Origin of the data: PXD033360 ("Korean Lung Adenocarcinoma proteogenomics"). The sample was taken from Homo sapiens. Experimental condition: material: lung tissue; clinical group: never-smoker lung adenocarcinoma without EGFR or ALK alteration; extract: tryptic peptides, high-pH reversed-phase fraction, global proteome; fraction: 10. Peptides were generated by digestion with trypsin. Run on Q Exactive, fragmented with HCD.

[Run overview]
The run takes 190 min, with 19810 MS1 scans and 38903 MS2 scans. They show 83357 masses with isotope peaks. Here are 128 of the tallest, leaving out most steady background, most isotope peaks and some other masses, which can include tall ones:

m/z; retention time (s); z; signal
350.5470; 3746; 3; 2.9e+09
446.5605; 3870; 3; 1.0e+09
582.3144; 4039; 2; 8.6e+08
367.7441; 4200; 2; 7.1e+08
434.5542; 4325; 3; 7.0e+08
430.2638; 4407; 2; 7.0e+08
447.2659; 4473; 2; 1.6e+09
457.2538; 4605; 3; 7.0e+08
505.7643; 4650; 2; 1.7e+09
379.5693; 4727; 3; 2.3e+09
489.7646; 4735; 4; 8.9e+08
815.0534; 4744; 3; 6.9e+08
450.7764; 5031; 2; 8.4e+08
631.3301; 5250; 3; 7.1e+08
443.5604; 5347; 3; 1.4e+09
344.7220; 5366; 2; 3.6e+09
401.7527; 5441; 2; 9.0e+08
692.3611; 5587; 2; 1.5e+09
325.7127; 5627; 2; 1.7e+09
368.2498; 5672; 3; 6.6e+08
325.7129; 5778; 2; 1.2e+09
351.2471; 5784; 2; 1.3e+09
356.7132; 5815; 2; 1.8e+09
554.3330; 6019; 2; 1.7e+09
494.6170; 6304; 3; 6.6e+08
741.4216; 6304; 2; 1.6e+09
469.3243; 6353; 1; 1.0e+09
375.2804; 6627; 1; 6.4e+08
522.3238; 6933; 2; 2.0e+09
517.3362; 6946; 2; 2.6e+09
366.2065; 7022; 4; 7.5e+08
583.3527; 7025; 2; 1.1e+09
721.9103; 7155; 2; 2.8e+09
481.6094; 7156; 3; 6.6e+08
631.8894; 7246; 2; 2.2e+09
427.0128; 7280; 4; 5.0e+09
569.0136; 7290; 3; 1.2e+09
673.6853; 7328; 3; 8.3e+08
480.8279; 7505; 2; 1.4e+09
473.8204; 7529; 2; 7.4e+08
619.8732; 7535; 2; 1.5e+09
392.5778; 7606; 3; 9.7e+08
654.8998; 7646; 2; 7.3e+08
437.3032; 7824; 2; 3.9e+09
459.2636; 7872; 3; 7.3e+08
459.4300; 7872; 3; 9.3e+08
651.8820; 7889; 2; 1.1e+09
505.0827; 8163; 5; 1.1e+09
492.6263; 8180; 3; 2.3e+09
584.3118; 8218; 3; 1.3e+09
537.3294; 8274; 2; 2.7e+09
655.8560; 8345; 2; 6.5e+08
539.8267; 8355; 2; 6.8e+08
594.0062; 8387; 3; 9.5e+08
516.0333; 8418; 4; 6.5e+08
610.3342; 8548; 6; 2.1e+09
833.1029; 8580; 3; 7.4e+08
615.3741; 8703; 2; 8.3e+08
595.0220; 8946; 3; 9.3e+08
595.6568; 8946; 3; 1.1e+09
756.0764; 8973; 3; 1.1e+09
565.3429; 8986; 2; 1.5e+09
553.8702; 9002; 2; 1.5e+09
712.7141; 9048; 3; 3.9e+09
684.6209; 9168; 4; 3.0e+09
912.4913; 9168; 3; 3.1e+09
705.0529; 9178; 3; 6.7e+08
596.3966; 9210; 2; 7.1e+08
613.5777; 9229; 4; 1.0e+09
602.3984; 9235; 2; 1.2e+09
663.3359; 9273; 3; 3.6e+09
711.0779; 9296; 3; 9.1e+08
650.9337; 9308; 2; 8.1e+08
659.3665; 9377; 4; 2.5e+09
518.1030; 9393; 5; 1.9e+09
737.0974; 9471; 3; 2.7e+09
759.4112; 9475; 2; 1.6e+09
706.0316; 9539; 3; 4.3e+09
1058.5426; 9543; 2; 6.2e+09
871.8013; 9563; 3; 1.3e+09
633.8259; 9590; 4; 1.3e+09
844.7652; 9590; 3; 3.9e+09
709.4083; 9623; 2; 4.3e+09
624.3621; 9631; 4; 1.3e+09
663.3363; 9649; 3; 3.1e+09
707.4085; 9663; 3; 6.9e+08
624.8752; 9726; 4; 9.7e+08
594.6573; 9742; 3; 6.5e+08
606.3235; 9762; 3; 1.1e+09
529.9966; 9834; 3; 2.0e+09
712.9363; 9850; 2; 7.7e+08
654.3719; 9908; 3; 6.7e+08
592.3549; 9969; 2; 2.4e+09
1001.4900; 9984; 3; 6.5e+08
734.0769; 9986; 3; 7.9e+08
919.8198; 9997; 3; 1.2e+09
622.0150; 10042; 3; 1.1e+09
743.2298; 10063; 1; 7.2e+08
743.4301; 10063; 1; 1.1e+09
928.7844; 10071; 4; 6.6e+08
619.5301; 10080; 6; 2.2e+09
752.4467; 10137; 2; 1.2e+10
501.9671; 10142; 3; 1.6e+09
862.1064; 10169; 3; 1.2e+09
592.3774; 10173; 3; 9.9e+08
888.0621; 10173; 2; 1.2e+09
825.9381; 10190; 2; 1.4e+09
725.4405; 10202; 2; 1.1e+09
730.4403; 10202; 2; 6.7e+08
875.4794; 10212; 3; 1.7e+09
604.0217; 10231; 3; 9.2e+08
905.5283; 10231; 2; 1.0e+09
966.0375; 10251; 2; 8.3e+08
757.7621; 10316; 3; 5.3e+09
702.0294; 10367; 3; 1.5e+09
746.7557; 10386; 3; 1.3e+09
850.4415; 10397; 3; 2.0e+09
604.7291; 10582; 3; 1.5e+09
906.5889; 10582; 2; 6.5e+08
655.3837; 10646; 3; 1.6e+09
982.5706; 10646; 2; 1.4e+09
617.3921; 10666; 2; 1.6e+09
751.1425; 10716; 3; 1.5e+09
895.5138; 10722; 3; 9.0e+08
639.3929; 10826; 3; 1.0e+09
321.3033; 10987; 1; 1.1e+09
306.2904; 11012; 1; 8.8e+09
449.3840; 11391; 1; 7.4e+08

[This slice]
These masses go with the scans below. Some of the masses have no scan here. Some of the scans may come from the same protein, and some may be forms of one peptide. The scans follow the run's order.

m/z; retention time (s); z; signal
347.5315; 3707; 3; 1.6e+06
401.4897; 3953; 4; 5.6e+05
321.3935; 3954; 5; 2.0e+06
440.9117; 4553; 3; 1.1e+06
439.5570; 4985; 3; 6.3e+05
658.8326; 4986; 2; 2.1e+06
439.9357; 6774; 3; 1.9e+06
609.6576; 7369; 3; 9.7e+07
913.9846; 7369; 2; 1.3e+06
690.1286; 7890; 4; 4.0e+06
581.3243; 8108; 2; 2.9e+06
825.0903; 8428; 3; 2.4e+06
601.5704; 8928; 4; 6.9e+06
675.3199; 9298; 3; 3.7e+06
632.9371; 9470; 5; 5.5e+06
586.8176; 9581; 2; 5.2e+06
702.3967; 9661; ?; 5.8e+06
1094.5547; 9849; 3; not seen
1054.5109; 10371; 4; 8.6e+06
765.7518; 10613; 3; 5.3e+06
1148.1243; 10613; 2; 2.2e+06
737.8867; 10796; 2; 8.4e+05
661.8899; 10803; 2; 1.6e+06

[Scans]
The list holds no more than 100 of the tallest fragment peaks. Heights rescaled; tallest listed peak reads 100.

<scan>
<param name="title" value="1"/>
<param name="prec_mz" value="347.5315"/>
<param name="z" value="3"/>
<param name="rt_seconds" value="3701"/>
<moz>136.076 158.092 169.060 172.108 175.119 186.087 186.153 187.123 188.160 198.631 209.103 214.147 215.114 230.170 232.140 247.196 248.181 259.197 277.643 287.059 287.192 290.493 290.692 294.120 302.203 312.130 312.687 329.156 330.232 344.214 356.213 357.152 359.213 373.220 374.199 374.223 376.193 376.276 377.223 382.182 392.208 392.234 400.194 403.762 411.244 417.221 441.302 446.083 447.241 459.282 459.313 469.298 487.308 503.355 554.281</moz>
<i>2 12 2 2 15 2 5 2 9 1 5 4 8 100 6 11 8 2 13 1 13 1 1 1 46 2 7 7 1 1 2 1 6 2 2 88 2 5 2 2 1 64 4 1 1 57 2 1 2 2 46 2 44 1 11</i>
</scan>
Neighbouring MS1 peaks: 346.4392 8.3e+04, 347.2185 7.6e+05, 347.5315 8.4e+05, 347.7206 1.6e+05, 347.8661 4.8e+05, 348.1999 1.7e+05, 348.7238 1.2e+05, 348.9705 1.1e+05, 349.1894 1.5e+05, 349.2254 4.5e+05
Suggested sequence: [+229.1629]-GSLHANGR - firm
Protein: Ceruloplasmin (CP, P00450)
Peak assignments: 230.170 -> cleaved tag, 374.223 -> b2, 417.221 -> y4, 459.313 -> a3, 487.308 -> b3, 175.119 -> y1, 277.643 -> y5++, 287.192 -> b1, 158.092 -> y1-NH3, 554.281 -> y5, 215.114 -> y2-NH3, 329.156 -> y3-NH3, 312.687 -> b4++, 232.140 -> y2, 209.103 -> HA internal, 400.194 -> y4-NH3, 469.298 -> b3-H2O, 186.087 -> AN internal, 356.213 -> b2-H2O, 259.197 -> a1

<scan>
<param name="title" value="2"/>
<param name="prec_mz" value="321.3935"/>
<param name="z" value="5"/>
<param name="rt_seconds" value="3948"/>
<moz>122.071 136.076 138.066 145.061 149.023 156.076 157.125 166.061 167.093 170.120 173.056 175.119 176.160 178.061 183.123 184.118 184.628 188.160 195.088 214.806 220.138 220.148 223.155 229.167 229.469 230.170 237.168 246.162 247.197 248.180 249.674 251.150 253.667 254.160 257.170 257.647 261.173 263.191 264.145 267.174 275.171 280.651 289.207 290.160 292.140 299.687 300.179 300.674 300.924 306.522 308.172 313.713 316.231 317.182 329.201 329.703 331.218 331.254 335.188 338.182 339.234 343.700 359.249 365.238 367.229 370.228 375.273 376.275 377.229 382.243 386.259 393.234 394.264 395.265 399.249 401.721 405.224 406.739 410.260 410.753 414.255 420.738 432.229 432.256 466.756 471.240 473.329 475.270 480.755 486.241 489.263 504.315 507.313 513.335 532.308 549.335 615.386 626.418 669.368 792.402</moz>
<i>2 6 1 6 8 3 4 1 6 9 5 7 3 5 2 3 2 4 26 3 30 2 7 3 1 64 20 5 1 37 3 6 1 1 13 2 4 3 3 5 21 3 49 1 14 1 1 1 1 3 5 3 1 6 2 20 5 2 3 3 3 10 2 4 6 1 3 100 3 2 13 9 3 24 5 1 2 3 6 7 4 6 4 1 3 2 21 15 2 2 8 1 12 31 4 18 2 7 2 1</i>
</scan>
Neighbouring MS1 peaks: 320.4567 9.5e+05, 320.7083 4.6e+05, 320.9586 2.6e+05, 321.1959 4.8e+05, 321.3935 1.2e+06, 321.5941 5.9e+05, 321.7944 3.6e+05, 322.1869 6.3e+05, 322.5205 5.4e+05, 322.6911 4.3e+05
Suggested sequence: [+229.1629]-YRHPGHIHK[+229.1629] - firm
Protein: Malonyl-CoA-acyl carrier protein transacylase, mitochondrial (MCAT, Q8IVS2)
Peak assignments: 376.275 -> y1, 230.170 -> cleaved tag, 513.335 -> y2, 275.171 -> b2++, 549.335 -> b2, 292.140 -> HPG internal, 257.170 -> y2++, 343.700 -> b3++, 393.234 -> b1, 489.263 -> b6++, 626.418 -> y3, 410.753 -> y5++, 420.738 -> b5++, 136.076 -> imm. Y, 308.172 -> GHI internal, 365.238 -> a1, 532.308 -> b2-NH3, 306.522 -> y6+++, 335.188 -> b3-NH3++, 313.713 -> y3++, 382.243 -> y4++, 359.249 -> y1-NH3, 405.224 -> PGHI internal, 669.368 -> b3-NH3, 480.755 -> b6-NH3++, 229.469 -> b3+++

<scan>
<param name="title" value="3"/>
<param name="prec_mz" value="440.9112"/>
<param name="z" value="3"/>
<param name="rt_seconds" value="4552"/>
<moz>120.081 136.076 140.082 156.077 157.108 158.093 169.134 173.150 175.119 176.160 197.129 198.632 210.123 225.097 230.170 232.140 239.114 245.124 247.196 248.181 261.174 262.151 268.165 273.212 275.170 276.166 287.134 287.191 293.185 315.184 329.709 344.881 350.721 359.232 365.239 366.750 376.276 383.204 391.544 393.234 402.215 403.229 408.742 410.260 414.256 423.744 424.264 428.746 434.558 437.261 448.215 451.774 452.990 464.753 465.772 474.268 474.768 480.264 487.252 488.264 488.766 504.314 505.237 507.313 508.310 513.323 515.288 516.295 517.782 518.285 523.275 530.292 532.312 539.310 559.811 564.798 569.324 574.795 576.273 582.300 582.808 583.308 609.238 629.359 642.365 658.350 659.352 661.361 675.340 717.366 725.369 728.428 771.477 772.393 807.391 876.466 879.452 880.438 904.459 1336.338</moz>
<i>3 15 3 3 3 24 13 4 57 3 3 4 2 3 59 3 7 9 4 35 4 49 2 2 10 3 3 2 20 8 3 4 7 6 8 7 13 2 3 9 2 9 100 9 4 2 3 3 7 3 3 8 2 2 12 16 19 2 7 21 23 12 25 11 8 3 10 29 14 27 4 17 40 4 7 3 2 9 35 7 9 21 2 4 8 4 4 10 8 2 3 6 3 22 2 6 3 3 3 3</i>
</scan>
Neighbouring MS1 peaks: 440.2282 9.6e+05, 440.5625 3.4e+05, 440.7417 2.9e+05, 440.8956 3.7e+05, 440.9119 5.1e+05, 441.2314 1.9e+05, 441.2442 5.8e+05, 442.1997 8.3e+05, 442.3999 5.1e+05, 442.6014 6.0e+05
Suggested sequence: [+229.1629]-YRPVAGGESR - firm
Protein: Collagen alpha-1(XII) chain (COL12A1, Q99715)
Peak assignments: 230.170 -> cleaved tag, 175.119 -> y1, 262.151 -> y2, 532.312 -> b2-NH3, 576.273 -> y6, 505.237 -> y5, 158.093 -> y1-NH3, 772.393 -> y8, 530.292 -> b8++, 136.076 -> imm. Y, 169.134 -> PV-CO internal, 465.772 -> b7++, 275.170 -> b2++, 393.234 -> b1, 245.124 -> y2-NH3, 675.340 -> y7, 315.184 -> b3-NH3++, 365.239 -> a1, 728.428 -> b4-NH3, 629.359 -> b3-NH3, 437.261 -> b6++, 157.108 -> y1-H2O, 424.264 -> RPVA internal, 448.215 -> y4, 428.746 -> b6-NH3++, 197.129 -> PV internal, 564.798 -> b9-H2O++, 268.165 -> PVA internal, 464.753 -> y9++

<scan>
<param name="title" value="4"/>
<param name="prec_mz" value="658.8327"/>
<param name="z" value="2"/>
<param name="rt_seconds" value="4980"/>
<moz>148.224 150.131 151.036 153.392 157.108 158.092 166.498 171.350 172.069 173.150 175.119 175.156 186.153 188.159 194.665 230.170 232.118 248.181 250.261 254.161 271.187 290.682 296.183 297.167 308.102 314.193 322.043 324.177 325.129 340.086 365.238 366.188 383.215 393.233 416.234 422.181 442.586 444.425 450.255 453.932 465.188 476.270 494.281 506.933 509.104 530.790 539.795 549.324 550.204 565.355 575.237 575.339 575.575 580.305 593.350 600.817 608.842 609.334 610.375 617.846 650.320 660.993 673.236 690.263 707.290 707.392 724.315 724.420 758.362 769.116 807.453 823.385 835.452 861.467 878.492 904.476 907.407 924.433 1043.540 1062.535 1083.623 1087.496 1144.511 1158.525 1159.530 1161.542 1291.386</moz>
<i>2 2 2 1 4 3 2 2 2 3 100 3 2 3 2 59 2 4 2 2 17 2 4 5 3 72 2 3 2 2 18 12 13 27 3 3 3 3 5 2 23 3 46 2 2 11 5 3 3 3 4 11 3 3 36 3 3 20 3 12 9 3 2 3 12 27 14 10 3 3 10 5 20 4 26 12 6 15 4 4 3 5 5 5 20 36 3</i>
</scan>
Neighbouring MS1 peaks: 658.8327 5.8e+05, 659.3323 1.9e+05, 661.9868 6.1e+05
Suggested sequence: [+229.1629]-YTVNQC[+47.9847]RR - good
Protein: Ceruloplasmin (CP, P00450)
Peak assignments: 175.119 -> y1, 314.193 -> y2-NH3, 230.170 -> cleaved tag, 494.281 -> b2, 593.350 -> b3, 393.233 -> b1, 707.392 -> b4, 465.188 -> y3-NH3, 835.452 -> b5, 365.238 -> a1, 924.433 -> y7, 724.315 -> y5, 707.290 -> y5-NH3, 575.339 -> b3-H2O, 807.453 -> a5, 650.320 -> parent-NH3++, 907.407 -> y7-NH3, 823.385 -> y6, 157.108 -> y1-H2O, 476.270 -> b2-H2O, 550.204 -> NQC[+47.9847]R internal, 565.355 -> a3, 158.092 -> y1-NH3, 308.102 -> C[+47.9847]R internal

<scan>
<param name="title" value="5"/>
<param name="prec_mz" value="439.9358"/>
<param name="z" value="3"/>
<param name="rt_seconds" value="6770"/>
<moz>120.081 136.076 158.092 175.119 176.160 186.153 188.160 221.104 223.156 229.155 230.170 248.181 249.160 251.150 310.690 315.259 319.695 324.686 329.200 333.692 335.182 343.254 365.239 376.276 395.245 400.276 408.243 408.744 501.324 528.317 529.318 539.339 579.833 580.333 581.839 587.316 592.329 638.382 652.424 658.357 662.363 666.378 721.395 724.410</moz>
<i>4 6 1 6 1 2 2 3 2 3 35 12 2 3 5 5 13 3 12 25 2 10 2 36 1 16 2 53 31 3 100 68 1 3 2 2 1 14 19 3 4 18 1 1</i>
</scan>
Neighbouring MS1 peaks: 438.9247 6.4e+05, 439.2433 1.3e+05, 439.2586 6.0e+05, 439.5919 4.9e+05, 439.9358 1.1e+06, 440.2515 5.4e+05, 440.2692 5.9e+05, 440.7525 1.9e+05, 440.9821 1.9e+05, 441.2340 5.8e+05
Suggested sequence: [+229.1629]-LGEHLYK[+229.1629] - firm
Protein: Transportin-3 (TNPO3, Q9Y5L0)
Peak assignments: 529.318 -> b3, 539.339 -> y2, 376.276 -> y1, 230.170 -> cleaved tag, 501.324 -> a3, 333.692 -> b4++, 652.424 -> y3, 666.378 -> b4, 400.276 -> b2, 638.382 -> a4, 343.254 -> b1, 136.076 -> imm. Y, 315.259 -> a1, 251.150 -> HL internal, 324.686 -> b4-H2O++, 223.156 -> HL-CO internal, 395.245 -> y4++

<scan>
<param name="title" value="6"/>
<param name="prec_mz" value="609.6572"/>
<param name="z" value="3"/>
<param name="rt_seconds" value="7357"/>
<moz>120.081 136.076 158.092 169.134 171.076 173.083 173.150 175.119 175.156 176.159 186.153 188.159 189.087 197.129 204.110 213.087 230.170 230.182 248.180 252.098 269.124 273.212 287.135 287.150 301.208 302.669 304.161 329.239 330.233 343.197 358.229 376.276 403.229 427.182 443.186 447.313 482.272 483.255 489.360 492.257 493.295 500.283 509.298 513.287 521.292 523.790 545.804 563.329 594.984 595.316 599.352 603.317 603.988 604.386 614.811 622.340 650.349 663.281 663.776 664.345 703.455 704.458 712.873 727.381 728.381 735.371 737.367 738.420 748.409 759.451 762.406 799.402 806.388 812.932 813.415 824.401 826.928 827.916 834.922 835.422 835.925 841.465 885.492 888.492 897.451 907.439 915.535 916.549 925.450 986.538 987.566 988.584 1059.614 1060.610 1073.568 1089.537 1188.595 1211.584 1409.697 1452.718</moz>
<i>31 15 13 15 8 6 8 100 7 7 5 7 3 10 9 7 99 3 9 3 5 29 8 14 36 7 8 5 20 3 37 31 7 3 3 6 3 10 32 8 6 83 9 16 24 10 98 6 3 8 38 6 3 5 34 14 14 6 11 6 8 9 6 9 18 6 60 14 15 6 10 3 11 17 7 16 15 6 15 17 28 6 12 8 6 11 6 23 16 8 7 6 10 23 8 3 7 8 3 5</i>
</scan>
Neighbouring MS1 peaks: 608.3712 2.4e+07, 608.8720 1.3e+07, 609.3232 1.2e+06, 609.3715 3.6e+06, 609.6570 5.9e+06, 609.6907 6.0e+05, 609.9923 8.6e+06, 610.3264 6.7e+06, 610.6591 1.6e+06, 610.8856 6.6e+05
Suggested sequence: [+229.1629]-QYTDSTFRVPVER - firm
Protein: Ceruloplasmin (CP, P00450)
Peak assignments: 175.119 -> y1, 230.170 -> cleaved tag, 545.804 -> y9++, 500.283 -> y4, 737.367 -> b4, 599.352 -> y5, 358.229 -> b1, 614.811 -> b8++, 120.081 -> imm. F, 521.292 -> b2, 330.233 -> a1, 925.450 -> b6, 824.401 -> b5, 136.076 -> imm. Y, 826.928 -> b12++, 169.134 -> VP-CO internal, 622.340 -> b3, 738.420 -> y6-NH3, 158.092 -> y1-NH3, 885.492 -> y7-NH3, 907.439 -> b6-H2O, 806.388 -> b5-H2O, 762.406 -> b11++, 483.255 -> y4-NH3, 197.129 -> VP internal, 171.076 -> ST-H2O internal, 1211.584 -> b8-NH3, 492.257 -> STFR internal, 1073.568 -> y9-NH3, 986.538 -> y8-NH3, 287.135 -> y2-NH3, 304.161 -> y2, 403.229 -> y3, 1188.595 -> y10-NH3, 712.873 -> b10++, 664.345 -> b9++, 493.295 -> a2, 897.451 -> a6, 735.371 -> y12++, 603.317 -> y10++, 1452.718 -> y12-NH3, 482.272 -> y4-H2O, 189.087 -> ST internal, 603.988 -> parent-NH3+++
Probably mixed in: [+229.1629]-APDVDIK[+229.1629] [z=2] - 376.276 -> y1, 489.360 -> y2, 513.287 -> b3, 604.386 -> y3, 703.455 -> y4, 727.381 -> b5, 915.535 -> y6

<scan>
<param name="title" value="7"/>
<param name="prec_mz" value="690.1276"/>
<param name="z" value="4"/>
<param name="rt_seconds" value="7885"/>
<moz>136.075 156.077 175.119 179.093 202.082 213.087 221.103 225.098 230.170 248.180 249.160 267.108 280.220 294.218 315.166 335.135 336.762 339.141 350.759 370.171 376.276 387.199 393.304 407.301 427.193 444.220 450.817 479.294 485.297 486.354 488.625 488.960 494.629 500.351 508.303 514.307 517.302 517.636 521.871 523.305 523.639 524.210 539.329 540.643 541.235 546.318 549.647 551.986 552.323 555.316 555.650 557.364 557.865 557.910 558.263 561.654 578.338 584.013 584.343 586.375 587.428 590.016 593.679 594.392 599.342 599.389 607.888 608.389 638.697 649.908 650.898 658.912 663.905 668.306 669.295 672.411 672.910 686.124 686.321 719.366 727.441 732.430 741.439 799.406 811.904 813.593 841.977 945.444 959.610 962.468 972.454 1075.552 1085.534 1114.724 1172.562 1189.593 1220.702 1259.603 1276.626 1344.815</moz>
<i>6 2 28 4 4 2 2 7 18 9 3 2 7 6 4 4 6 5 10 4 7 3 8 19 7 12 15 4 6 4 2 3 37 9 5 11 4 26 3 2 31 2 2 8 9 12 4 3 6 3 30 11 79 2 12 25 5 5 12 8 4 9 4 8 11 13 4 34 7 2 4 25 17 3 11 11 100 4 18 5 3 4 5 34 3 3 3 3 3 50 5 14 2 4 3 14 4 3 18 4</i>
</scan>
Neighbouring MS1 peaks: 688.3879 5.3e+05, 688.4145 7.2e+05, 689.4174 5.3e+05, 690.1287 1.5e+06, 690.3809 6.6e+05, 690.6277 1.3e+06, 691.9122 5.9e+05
Suggested sequence: [+229.1629]-K[+229.1629]LISVDTEHSNIYLQNGPDR - firm
Protein: Ceruloplasmin (CP, P00450)
Peak assignments: 672.910 -> b8++, 557.865 -> b6++, 962.468 -> y8, 494.629 -> b9+++, 608.389 -> b7++, 799.406 -> y7, 523.639 -> b10+++, 175.119 -> y1, 561.654 -> b11+++, 407.301 -> b3++, 686.321 -> y6, 1276.626 -> y11, 230.170 -> cleaved tag, 663.905 -> b8-H2O++, 450.817 -> b4++, 1189.593 -> y10, 1075.552 -> y9, 599.389 -> b7-H2O++, 444.220 -> y4, 558.263 -> y5, 669.295 -> y6-NH3, 599.342 -> b12+++, 350.759 -> b2++, 541.235 -> y5-NH3, 500.351 -> b5++, 427.193 -> y4-NH3, 225.098 -> HS internal, 136.075 -> imm. Y, 294.218 -> b1++, 741.439 -> b9++, 339.141 -> HSN internal, 370.171 -> y3-NH3, 202.082 -> SN internal, 315.166 -> SNI internal, 1114.724 -> b6, 587.428 -> b1, 732.430 -> b9-H2O++, 1344.815 -> b8, 1259.603 -> y11-NH3, 945.444 -> y8-NH3, 387.199 -> y3, 841.977 -> b11++, 813.593 -> b3, 668.306 -> y6-H2O, 1172.562 -> y10-NH3, 267.108 -> EH internal, 213.087 -> PD internal

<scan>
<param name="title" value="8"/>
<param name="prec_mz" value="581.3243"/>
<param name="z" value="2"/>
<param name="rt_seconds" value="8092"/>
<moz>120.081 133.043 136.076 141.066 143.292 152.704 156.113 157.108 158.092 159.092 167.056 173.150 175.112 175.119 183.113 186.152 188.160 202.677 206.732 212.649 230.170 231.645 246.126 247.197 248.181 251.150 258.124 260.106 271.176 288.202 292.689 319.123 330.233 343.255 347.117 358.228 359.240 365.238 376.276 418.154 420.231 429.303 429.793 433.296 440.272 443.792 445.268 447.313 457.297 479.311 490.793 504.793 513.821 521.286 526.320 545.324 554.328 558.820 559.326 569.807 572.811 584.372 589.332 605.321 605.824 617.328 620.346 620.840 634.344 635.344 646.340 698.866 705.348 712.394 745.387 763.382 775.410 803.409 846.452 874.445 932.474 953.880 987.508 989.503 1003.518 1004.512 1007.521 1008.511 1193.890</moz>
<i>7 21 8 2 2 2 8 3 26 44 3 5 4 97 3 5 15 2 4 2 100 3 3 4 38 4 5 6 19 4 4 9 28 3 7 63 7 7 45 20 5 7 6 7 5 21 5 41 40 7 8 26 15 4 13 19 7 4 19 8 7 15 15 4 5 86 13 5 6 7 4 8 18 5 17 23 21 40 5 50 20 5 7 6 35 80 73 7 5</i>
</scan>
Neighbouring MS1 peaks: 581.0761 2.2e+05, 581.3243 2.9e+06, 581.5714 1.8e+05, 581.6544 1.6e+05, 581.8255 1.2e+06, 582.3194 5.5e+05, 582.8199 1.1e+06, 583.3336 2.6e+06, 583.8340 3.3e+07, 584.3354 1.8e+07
Suggested sequence: [+229.1629]-QVC[+57.0215]WALR - firm
Protein: Transportin-3 (TNPO3, Q9Y5L0)
Peak assignments: 230.170 -> cleaved tag, 175.119 -> y1, 617.328 -> b3, 358.228 -> b1, 874.445 -> b5, 159.092 -> imm. W, 803.409 -> b4, 457.297 -> b2, 330.233 -> a1, 158.092 -> y1-NH3, 775.410 -> a4, 133.043 -> imm. C(cam), 418.154 -> C[+57.0215]WA internal, 545.324 -> y4, 271.176 -> y2-NH3, 705.348 -> y5, 589.332 -> a3, 572.811 -> parent-NH3++, 359.240 -> y3, 429.303 -> a2, 440.272 -> b2-NH3, 846.452 -> a5, 288.202 -> y2, 157.108 -> y1-H2O

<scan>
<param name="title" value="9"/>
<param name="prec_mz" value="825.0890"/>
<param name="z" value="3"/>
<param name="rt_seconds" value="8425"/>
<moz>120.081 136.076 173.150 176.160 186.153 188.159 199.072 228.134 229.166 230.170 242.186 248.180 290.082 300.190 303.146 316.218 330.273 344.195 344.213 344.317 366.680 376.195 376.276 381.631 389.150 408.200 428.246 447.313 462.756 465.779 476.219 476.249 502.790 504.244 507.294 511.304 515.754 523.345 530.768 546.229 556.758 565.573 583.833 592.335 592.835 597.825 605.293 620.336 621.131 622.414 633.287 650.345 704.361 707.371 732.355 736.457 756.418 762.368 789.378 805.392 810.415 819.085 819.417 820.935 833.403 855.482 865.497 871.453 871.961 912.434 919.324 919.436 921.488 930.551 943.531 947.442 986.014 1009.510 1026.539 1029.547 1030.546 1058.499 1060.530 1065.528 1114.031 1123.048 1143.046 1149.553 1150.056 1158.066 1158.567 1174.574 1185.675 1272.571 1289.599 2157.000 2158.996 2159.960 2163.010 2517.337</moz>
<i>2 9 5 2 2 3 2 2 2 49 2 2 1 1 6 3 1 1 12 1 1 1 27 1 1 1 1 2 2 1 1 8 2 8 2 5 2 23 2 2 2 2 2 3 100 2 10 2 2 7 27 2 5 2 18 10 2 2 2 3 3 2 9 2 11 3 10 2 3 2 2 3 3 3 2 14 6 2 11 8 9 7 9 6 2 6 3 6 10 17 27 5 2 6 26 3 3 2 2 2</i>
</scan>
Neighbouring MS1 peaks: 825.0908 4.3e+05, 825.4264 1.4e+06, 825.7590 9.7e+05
Suggested sequence: [+229.1629]-NC[+57.0215]EVTNLNDYRENVFK[+229.1629] - firm
Protein: Acidic leucine-rich nuclear phosphoprotein 32 family member A (ANP32A, P39687)
Peak assignments: 592.835 -> y7++, 230.170 -> cleaved tag, 633.287 -> b3, 376.276 -> y1, 1289.599 -> b9, 523.345 -> y2, 732.355 -> b4, 947.442 -> b6, 344.213 -> b1, 833.403 -> b5, 865.497 -> y5, 736.457 -> y4, 605.293 -> a3, 136.076 -> imm. Y, 1060.530 -> b7, 819.417 -> parent-NH3+++, 476.249 -> a2, 504.244 -> b2, 622.414 -> y3, 1065.528 -> y15++, 1272.571 -> b9-NH3, 1174.574 -> b8, 704.361 -> a4, 511.304 -> y6++, 316.218 -> a1, 871.961 -> y12++ M+1, 871.453 -> y12++, 819.085 -> parent-H2O+++, 120.081 -> imm. F, 583.833 -> y7-H2O++, 820.935 -> y11++, 650.345 -> y8++, 502.790 -> y6-NH3++, 707.371 -> y9++, 228.134 -> NL internal, 290.082 -> C[+57.0215]E internal, 389.150 -> C[+57.0215]EV internal

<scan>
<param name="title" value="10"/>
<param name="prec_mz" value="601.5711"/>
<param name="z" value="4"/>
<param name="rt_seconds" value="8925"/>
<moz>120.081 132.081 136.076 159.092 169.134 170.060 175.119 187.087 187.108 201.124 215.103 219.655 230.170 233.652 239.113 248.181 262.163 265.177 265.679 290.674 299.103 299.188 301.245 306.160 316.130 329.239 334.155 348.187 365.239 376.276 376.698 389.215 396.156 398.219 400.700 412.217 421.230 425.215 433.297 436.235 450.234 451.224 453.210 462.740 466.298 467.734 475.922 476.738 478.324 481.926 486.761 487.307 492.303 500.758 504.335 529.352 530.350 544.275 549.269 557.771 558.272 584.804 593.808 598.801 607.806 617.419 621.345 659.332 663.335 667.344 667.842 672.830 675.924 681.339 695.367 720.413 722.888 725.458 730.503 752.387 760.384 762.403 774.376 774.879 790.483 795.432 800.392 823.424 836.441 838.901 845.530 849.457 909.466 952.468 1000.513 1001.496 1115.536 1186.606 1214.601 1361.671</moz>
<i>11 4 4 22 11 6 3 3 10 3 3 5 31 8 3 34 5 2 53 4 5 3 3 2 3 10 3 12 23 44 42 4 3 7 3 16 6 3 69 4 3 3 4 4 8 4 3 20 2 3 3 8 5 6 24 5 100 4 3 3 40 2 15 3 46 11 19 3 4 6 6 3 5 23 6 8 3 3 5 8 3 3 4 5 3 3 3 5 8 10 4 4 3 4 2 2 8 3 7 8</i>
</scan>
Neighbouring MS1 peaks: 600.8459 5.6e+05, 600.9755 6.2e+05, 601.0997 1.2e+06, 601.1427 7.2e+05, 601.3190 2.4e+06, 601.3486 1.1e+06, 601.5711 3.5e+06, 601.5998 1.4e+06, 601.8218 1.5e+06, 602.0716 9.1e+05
Suggested sequence: [+229.1629]-DVTHSTMNVFWEPVPGK[+229.1629] at M+1 - firm
Protein: Collagen alpha-1(XII) chain (COL12A1, Q99715)
Peak assignments: 530.350 -> y3, 433.297 -> y2, 265.679 -> y3++, 607.806 -> b9++, 376.276 -> y1, 558.272 -> b8++, 230.170 -> cleaved tag, 681.339 -> b10++, 159.092 -> imm. W, 120.081 -> imm. F, 838.901 -> b12++, 1115.536 -> b8, 1361.671 -> b10, 1214.601 -> b9, 774.879 -> b11++ M+1, 774.376 -> b11++, 672.830 -> b10-NH3++, 334.155 -> FW internal, 239.113 -> TH internal, 549.269 -> b8-H2O++, 201.124 -> VT internal, 316.130 -> WE internal, 425.215 -> VTHS internal, 598.801 -> b9-H2O++, 1186.606 -> a9, 1001.496 -> b7, 306.160 -> FW-CO internal

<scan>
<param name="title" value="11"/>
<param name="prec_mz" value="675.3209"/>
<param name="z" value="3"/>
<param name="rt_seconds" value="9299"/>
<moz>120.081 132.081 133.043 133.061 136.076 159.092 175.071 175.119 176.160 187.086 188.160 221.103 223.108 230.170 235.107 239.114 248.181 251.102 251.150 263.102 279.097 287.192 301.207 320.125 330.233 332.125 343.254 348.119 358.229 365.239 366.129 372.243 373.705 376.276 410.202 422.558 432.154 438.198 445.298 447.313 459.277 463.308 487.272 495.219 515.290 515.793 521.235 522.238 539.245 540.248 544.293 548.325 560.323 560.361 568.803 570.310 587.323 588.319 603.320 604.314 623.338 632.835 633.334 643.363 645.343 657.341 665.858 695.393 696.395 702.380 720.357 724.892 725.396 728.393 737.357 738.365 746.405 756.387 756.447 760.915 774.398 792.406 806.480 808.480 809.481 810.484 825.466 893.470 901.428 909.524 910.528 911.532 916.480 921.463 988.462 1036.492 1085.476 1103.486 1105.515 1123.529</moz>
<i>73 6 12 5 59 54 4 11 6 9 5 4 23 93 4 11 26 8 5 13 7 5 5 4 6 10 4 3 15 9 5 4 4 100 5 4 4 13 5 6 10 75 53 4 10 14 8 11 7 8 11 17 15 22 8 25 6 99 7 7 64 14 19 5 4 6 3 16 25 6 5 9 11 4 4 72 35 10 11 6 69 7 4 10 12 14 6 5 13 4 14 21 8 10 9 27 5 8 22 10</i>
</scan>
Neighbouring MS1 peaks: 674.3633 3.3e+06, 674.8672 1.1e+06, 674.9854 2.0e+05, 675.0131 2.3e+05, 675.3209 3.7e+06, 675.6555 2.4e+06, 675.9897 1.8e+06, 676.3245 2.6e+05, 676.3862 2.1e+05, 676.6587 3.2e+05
Suggested sequence: [+229.1629]-GAETWFDSYDC[+57.0215]SK[+229.1629] - firm
Protein: Bis(monoacylglycero)phosphate synthase CLN5 (CLN5, O75503)
Peak assignments: 376.276 -> y1, 588.319 -> b4, 230.170 -> cleaved tag, 463.308 -> y2, 120.081 -> imm. F, 738.365 -> y4, 774.398 -> b5, 623.338 -> y3, 136.076 -> imm. Y, 159.092 -> imm. W, 487.272 -> b3, 746.405 -> a5, 1036.492 -> b7, 570.310 -> b4-H2O, 223.108 -> SY-CO internal, 1105.515 -> b8-H2O, 358.229 -> b2, 560.323 -> a4, 901.428 -> y5, 263.102 -> FD internal, 133.043 -> imm. C(cam), 459.277 -> a3, 756.387 -> b5-H2O, 921.463 -> b6, 1123.529 -> b8, 988.462 -> y6, 1103.486 -> y7, 251.102 -> SY internal, 279.097 -> YD internal, 330.233 -> a2, 366.129 -> DSY internal, 893.470 -> a6, 1085.476 -> y7-H2O, 445.298 -> y2-H2O, 287.192 -> b1, 720.357 -> y4-H2O, 235.107 -> FD-CO internal, 348.119 -> DSY-H2O internal

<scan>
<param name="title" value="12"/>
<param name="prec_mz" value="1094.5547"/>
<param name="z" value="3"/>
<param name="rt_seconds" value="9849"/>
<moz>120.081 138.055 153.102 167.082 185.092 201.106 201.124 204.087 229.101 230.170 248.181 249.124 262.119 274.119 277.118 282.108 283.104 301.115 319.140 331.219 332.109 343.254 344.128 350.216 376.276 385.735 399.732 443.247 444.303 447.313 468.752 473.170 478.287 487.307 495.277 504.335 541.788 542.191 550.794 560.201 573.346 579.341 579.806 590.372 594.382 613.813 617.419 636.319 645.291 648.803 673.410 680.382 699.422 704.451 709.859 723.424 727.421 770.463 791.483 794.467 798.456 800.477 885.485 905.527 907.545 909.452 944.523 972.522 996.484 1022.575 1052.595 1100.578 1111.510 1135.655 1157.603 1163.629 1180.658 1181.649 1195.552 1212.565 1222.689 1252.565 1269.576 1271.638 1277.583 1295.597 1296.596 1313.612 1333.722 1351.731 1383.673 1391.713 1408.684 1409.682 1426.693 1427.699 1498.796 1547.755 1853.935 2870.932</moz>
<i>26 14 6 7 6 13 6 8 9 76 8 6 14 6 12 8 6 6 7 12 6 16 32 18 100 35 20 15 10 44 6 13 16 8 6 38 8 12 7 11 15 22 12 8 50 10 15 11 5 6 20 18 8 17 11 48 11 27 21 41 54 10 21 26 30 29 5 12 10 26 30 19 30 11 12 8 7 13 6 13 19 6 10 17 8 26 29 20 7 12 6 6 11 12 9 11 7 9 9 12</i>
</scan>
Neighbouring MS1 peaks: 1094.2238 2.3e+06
Suggested sequence: [+229.1629]-LTEM[+15.9949]AASSQGNFEGNFESLDLAEFAK[+229.1629] at M+1 - fair; alternatively [+229.1629]-LTEM[+15.9949]AASSQGN[+0.9840]FEGNFESLDLAEFAK[+229.1629] - speculative; alternatively [+229.1629]-LTEM[+15.9949]AASSQGNFEGN[+0.9840]FESLDLAEFAK[+229.1629] - speculative
Either deamidation, or the instrument picked a heavier isotope.
Protein: FUN14 domain-containing protein 2 (FUNDC2, Q9BWH2)
Peak assignments under the best match: 376.276 -> y1, 230.170 -> cleaved tag, 798.456 -> b6-CH4SO, 594.382 -> y3, 723.424 -> y4, 447.313 -> y2, 794.467 -> y5, 907.545 -> y6, 1022.575 -> y7, 120.081 -> imm. F, 885.485 -> b7-CH4SO, 1222.689 -> y9, 1100.578 -> b9-CH4SO, 1271.638 -> b11-CH4SO, 343.254 -> b1, 573.346 -> b3, 1351.731 -> y10, 972.522 -> b8-CH4SO, 1157.603 -> b10-CH4SO, 1135.655 -> y8, 727.421 -> b5-CH4SO, 444.303 -> b2, 1547.755 -> b13-CH4SO, 319.140 -> GNF internal, 1333.722 -> y10-H2O, 1498.796 -> y11, 283.104 -> EGN-H2O internal, 301.115 -> EGN internal

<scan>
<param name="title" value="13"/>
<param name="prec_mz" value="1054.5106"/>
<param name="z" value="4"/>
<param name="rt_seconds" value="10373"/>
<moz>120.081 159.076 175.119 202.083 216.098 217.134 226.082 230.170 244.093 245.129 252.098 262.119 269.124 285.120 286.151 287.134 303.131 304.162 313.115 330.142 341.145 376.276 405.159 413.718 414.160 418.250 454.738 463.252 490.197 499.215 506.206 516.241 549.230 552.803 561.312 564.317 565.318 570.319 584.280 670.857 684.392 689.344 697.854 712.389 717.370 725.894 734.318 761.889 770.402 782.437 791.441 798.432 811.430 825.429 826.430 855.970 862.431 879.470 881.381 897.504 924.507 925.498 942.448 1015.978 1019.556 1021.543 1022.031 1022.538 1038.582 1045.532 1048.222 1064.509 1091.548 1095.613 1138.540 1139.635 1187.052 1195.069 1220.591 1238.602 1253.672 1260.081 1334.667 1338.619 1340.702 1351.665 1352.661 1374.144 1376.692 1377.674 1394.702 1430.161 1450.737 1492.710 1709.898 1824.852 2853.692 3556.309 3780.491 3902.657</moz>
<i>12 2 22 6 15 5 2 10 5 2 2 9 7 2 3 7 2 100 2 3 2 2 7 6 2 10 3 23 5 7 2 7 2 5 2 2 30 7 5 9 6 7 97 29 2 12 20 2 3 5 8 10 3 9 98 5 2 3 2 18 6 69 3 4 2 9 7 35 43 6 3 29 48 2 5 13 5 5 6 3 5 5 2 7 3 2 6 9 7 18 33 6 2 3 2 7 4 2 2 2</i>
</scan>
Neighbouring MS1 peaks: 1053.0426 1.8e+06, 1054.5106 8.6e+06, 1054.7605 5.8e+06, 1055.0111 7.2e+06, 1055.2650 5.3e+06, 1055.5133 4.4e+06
Suggested sequence: [+229.1629]-STFFNVLTNSQASAENFPFC[+57.0215]TIDPNESRVPVPDER - firm
Protein: Obg-like ATPase 1 (OLA1, Q9NTK5)
Peak assignments: 304.162 -> y2, 826.430 -> b5, 697.854 -> y12++, 925.498 -> b6, 1038.582 -> b7, 1394.702 -> y12, 565.318 -> b3, 712.389 -> b4, 1064.509 -> y18++, 175.119 -> y1, 734.318 -> PFC[+57.0215]TID internal, 897.504 -> a6, 1377.674 -> y12-NH3, 216.098 -> TN internal, 1139.635 -> b8, 120.081 -> imm. F, 418.250 -> b2, 230.170 -> cleaved tag, 798.432 -> a5, 1374.144 -> y24++, 262.119 -> FN internal, 1376.692 -> y12-H2O, 689.344 -> y12-NH3++, 1338.619 -> y23++, 516.241 -> y4, 405.159 -> PFC[+57.0215] internal, 499.215 -> y4-NH3, 287.134 -> y2-NH3, 684.392 -> a4, 202.083 -> NS internal, 1253.672 -> b9, 584.280 -> PNESR internal, 1195.069 -> y20++, 490.197 -> C[+57.0215]TID internal, 217.134 -> FP-CO internal, 244.093 -> EN internal, 1015.978 -> y17++, 811.430 -> y7, 1340.702 -> b10, 286.151 -> y2-H2O, 942.448 -> y16++, 1492.710 -> y13-NH3, 330.142 -> NSQ internal, 285.120 -> TNS-H2O internal, 506.206 -> PFC[+57.0215]T internal, 303.131 -> TNS internal, 226.082 -> EN-H2O internal, 862.431 -> y15++, 245.129 -> FP internal, 159.076 -> AS internal, 341.145 -> PNE internal

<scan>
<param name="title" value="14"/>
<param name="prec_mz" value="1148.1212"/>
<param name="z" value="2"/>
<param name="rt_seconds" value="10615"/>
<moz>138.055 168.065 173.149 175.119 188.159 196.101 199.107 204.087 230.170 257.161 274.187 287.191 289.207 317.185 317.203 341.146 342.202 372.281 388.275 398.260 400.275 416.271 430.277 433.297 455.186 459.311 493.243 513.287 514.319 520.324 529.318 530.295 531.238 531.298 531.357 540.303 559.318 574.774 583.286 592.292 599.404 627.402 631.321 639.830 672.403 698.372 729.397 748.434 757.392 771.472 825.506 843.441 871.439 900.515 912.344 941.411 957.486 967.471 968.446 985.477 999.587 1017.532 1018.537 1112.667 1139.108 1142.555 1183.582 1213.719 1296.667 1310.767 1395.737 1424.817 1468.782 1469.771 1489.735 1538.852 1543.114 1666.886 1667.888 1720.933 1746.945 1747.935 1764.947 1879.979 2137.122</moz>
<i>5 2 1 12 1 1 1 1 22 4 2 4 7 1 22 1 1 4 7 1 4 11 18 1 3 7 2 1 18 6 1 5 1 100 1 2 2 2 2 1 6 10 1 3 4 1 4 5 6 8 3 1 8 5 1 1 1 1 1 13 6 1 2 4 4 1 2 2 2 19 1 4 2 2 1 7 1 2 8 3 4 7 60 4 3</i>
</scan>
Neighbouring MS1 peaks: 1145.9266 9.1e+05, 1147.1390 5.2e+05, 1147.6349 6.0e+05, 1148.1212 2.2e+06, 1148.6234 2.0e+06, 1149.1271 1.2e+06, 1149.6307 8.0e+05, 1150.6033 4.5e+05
Suggested sequence: [+229.1629]-SVDPENNPTLVEVLEGVVR - firm
Protein: Transportin-3 (TNPO3, Q9Y5L0)
Peak assignments: 531.298 -> b3, 1764.947 -> y16, 230.170 -> cleaved tag, 317.203 -> b1, 1310.767 -> y12, 430.277 -> y4, 985.477 -> b7, 175.119 -> y1, 416.271 -> b2, 871.439 -> b6, 1667.888 -> y15, 771.472 -> y7, 1538.852 -> y14, 289.207 -> a1, 388.275 -> a2, 1747.935 -> y16-NH3, 999.587 -> y9, 757.392 -> b5, 900.515 -> y8, 1424.817 -> y13, 257.161 -> y2-NH3, 729.397 -> a5, 1112.667 -> y10, 1879.979 -> y17, 1139.108 -> parent-H2O++, 672.403 -> y6, 1746.945 -> y16-H2O, 455.186 -> PENN internal, 1296.667 -> b10, 1213.719 -> y11, 540.303 -> PTLVE internal, 274.187 -> y2, 1183.582 -> b9, 559.318 -> y5, 513.287 -> b3-H2O, 199.107 -> PT internal, 843.441 -> a6, 967.471 -> b7-H2O, 341.146 -> PEN internal, 1395.737 -> b11, 398.260 -> b2-H2O, 957.486 -> a7, 968.446 -> b7-NH3, 342.202 -> LVE internal

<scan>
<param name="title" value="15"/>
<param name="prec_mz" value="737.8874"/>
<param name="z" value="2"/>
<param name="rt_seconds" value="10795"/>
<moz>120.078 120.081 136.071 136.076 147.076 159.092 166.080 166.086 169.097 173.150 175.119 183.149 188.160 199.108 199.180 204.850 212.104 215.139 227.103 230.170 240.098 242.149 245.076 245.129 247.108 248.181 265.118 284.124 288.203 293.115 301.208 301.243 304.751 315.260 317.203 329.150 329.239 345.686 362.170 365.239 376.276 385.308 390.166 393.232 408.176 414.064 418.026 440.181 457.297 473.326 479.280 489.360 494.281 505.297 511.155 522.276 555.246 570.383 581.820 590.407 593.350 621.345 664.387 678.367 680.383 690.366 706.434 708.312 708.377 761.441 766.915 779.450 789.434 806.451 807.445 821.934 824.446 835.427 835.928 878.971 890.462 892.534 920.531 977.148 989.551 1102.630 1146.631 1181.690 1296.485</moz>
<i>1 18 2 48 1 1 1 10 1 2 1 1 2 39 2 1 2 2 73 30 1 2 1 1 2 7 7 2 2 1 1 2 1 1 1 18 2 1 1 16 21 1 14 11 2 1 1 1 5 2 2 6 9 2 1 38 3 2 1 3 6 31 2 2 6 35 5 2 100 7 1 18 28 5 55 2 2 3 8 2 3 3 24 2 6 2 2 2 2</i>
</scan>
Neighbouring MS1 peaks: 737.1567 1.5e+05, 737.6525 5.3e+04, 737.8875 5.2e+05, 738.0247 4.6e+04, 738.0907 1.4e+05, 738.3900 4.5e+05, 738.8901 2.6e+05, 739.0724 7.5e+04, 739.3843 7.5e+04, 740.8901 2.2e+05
Suggested sequence: [+229.1629]-YEVSVIPEYF - firm
Protein: Collagen alpha-1(XII) chain (COL12A1, Q99715)
Peak assignments: 708.377 -> b4, 227.103 -> PE internal, 807.445 -> b5, 136.076 -> imm. Y, 199.108 -> PE-CO internal, 522.276 -> b2, 690.366 -> b4-H2O, 621.345 -> b3, 230.170 -> cleaved tag, 789.434 -> b5-H2O, 920.531 -> b6, 779.450 -> a5, 329.150 -> y2, 120.081 -> imm. F, 365.239 -> a1, 390.166 -> PEY internal, 393.232 -> b1, 166.086 -> y1, 494.281 -> a2, 265.118 -> EY-CO internal, 593.350 -> a3, 680.383 -> a4, 892.534 -> a6, 555.246 -> y4, 1146.631 -> b8, 440.181 -> y3-H2O, 293.115 -> EY internal

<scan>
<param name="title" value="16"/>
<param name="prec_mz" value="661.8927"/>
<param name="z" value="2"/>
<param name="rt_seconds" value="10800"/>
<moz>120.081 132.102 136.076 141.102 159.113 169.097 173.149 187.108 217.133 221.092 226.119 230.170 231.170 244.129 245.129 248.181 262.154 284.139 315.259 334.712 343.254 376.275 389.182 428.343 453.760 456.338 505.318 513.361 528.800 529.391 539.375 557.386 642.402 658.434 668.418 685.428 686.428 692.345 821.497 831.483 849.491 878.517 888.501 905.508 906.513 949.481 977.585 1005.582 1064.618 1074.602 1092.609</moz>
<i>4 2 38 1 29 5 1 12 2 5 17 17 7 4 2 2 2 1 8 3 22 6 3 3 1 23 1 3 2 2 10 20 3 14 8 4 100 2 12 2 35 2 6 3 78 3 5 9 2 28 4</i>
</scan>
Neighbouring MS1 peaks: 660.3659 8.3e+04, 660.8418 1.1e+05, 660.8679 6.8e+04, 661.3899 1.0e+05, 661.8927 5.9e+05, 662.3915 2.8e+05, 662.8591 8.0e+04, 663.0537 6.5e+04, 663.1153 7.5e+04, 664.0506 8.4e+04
Suggested sequence: [+229.1629]-LLTEYGVSVL - firm
Protein: Amine oxidase [flavin-containing] A (MAOA, P21397)
Peak assignments: 686.428 -> b4, 906.513 -> b6, 136.076 -> imm. Y, 849.491 -> b5, 159.113 -> VS-CO internal, 1074.602 -> b8-H2O, 456.338 -> b2, 343.254 -> b1, 557.386 -> b3, 230.170 -> cleaved tag, 226.119 -> GVS-H2O internal, 658.434 -> a4, 821.497 -> a5, 187.108 -> VS internal, 539.375 -> b3-H2O, 1005.582 -> b7, 315.259 -> a1, 668.418 -> b4-H2O, 231.170 -> y2, 888.501 -> b6-H2O, 169.097 -> VS-H2O internal, 977.585 -> a7, 221.092 -> YG internal, 1092.609 -> b8, 244.129 -> GVS internal, 428.343 -> a2, 831.483 -> b5-H2O, 878.517 -> a6, 132.102 -> y1, 529.391 -> a3, 1064.618 -> a8

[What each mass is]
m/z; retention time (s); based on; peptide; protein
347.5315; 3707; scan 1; [+229.1629]-GSLHANGR; CP
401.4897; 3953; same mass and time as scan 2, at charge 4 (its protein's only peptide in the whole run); [+229.1629]-YRHPGHIHK[+229.1629]; MCAT (rests on one peptide)
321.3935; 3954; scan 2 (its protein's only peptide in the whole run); [+229.1629]-YRHPGHIHK[+229.1629]; MCAT (rests on one peptide)
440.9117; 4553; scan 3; [+229.1629]-YRPVAGGESR; COL12A1
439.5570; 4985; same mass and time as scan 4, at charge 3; [+229.1629]-YTVNQC[+47.9847]RR; CP
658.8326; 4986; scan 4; [+229.1629]-YTVNQC[+47.9847]RR; CP
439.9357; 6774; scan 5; [+229.1629]-LGEHLYK[+229.1629]; TNPO3
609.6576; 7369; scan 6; [+229.1629]-QYTDSTFRVPVER; CP
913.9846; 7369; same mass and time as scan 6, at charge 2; [+229.1629]-QYTDSTFRVPVER; CP
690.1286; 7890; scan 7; [+229.1629]-K[+229.1629]LISVDTEHSNIYLQNGPDR; CP
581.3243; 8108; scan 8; [+229.1629]-QVC[+57.0215]WALR; TNPO3
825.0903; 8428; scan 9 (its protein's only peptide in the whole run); [+229.1629]-NC[+57.0215]EVTNLNDYRENVFK[+229.1629]; ANP32A (rests on one peptide)
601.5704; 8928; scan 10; [+229.1629]-DVTHSTMNVFWEPVPGK[+229.1629] at M+1; COL12A1
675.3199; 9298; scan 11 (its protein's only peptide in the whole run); [+229.1629]-GAETWFDSYDC[+57.0215]SK[+229.1629]; CLN5 (rests on one peptide)
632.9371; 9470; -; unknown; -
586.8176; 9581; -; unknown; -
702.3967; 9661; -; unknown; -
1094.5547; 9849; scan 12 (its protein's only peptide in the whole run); [+229.1629]-LTEM[+15.9949]AASSQGNFEGNFESLDLAEFAK[+229.1629] at M+1 (uncertain); FUNDC2 (rests on one peptide)
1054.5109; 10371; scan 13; [+229.1629]-STFFNVLTNSQASAENFPFC[+57.0215]TIDPNESRVPVPDER; OLA1
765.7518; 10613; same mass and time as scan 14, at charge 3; [+229.1629]-SVDPENNPTLVEVLEGVVR; TNPO3
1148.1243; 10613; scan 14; [+229.1629]-SVDPENNPTLVEVLEGVVR; TNPO3
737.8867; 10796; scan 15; [+229.1629]-YEVSVIPEYF; COL12A1
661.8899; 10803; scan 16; [+229.1629]-LLTEYGVSVL; MAOA

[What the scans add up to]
- Scans 1, 4, 6 and 7: 4 peptides of Ceruloplasmin (CP, P00450). These scans cover residues 43-62, 563-570, 713-720 and 786-798 of its 1065 residues.
- Scans 3, 10 and 15: 3 peptides of Collagen alpha-1(XII) chain (COL12A1, Q99715). These scans cover residues 757-766, 788-797 and 1576-1592 of its 3063 residues.
- Scans 5, 8 and 14: 3 peptides of Transportin-3 (TNPO3, Q9Y5L0). These scans cover residues 349-355, 450-468 and 910-916 of its 923 residues.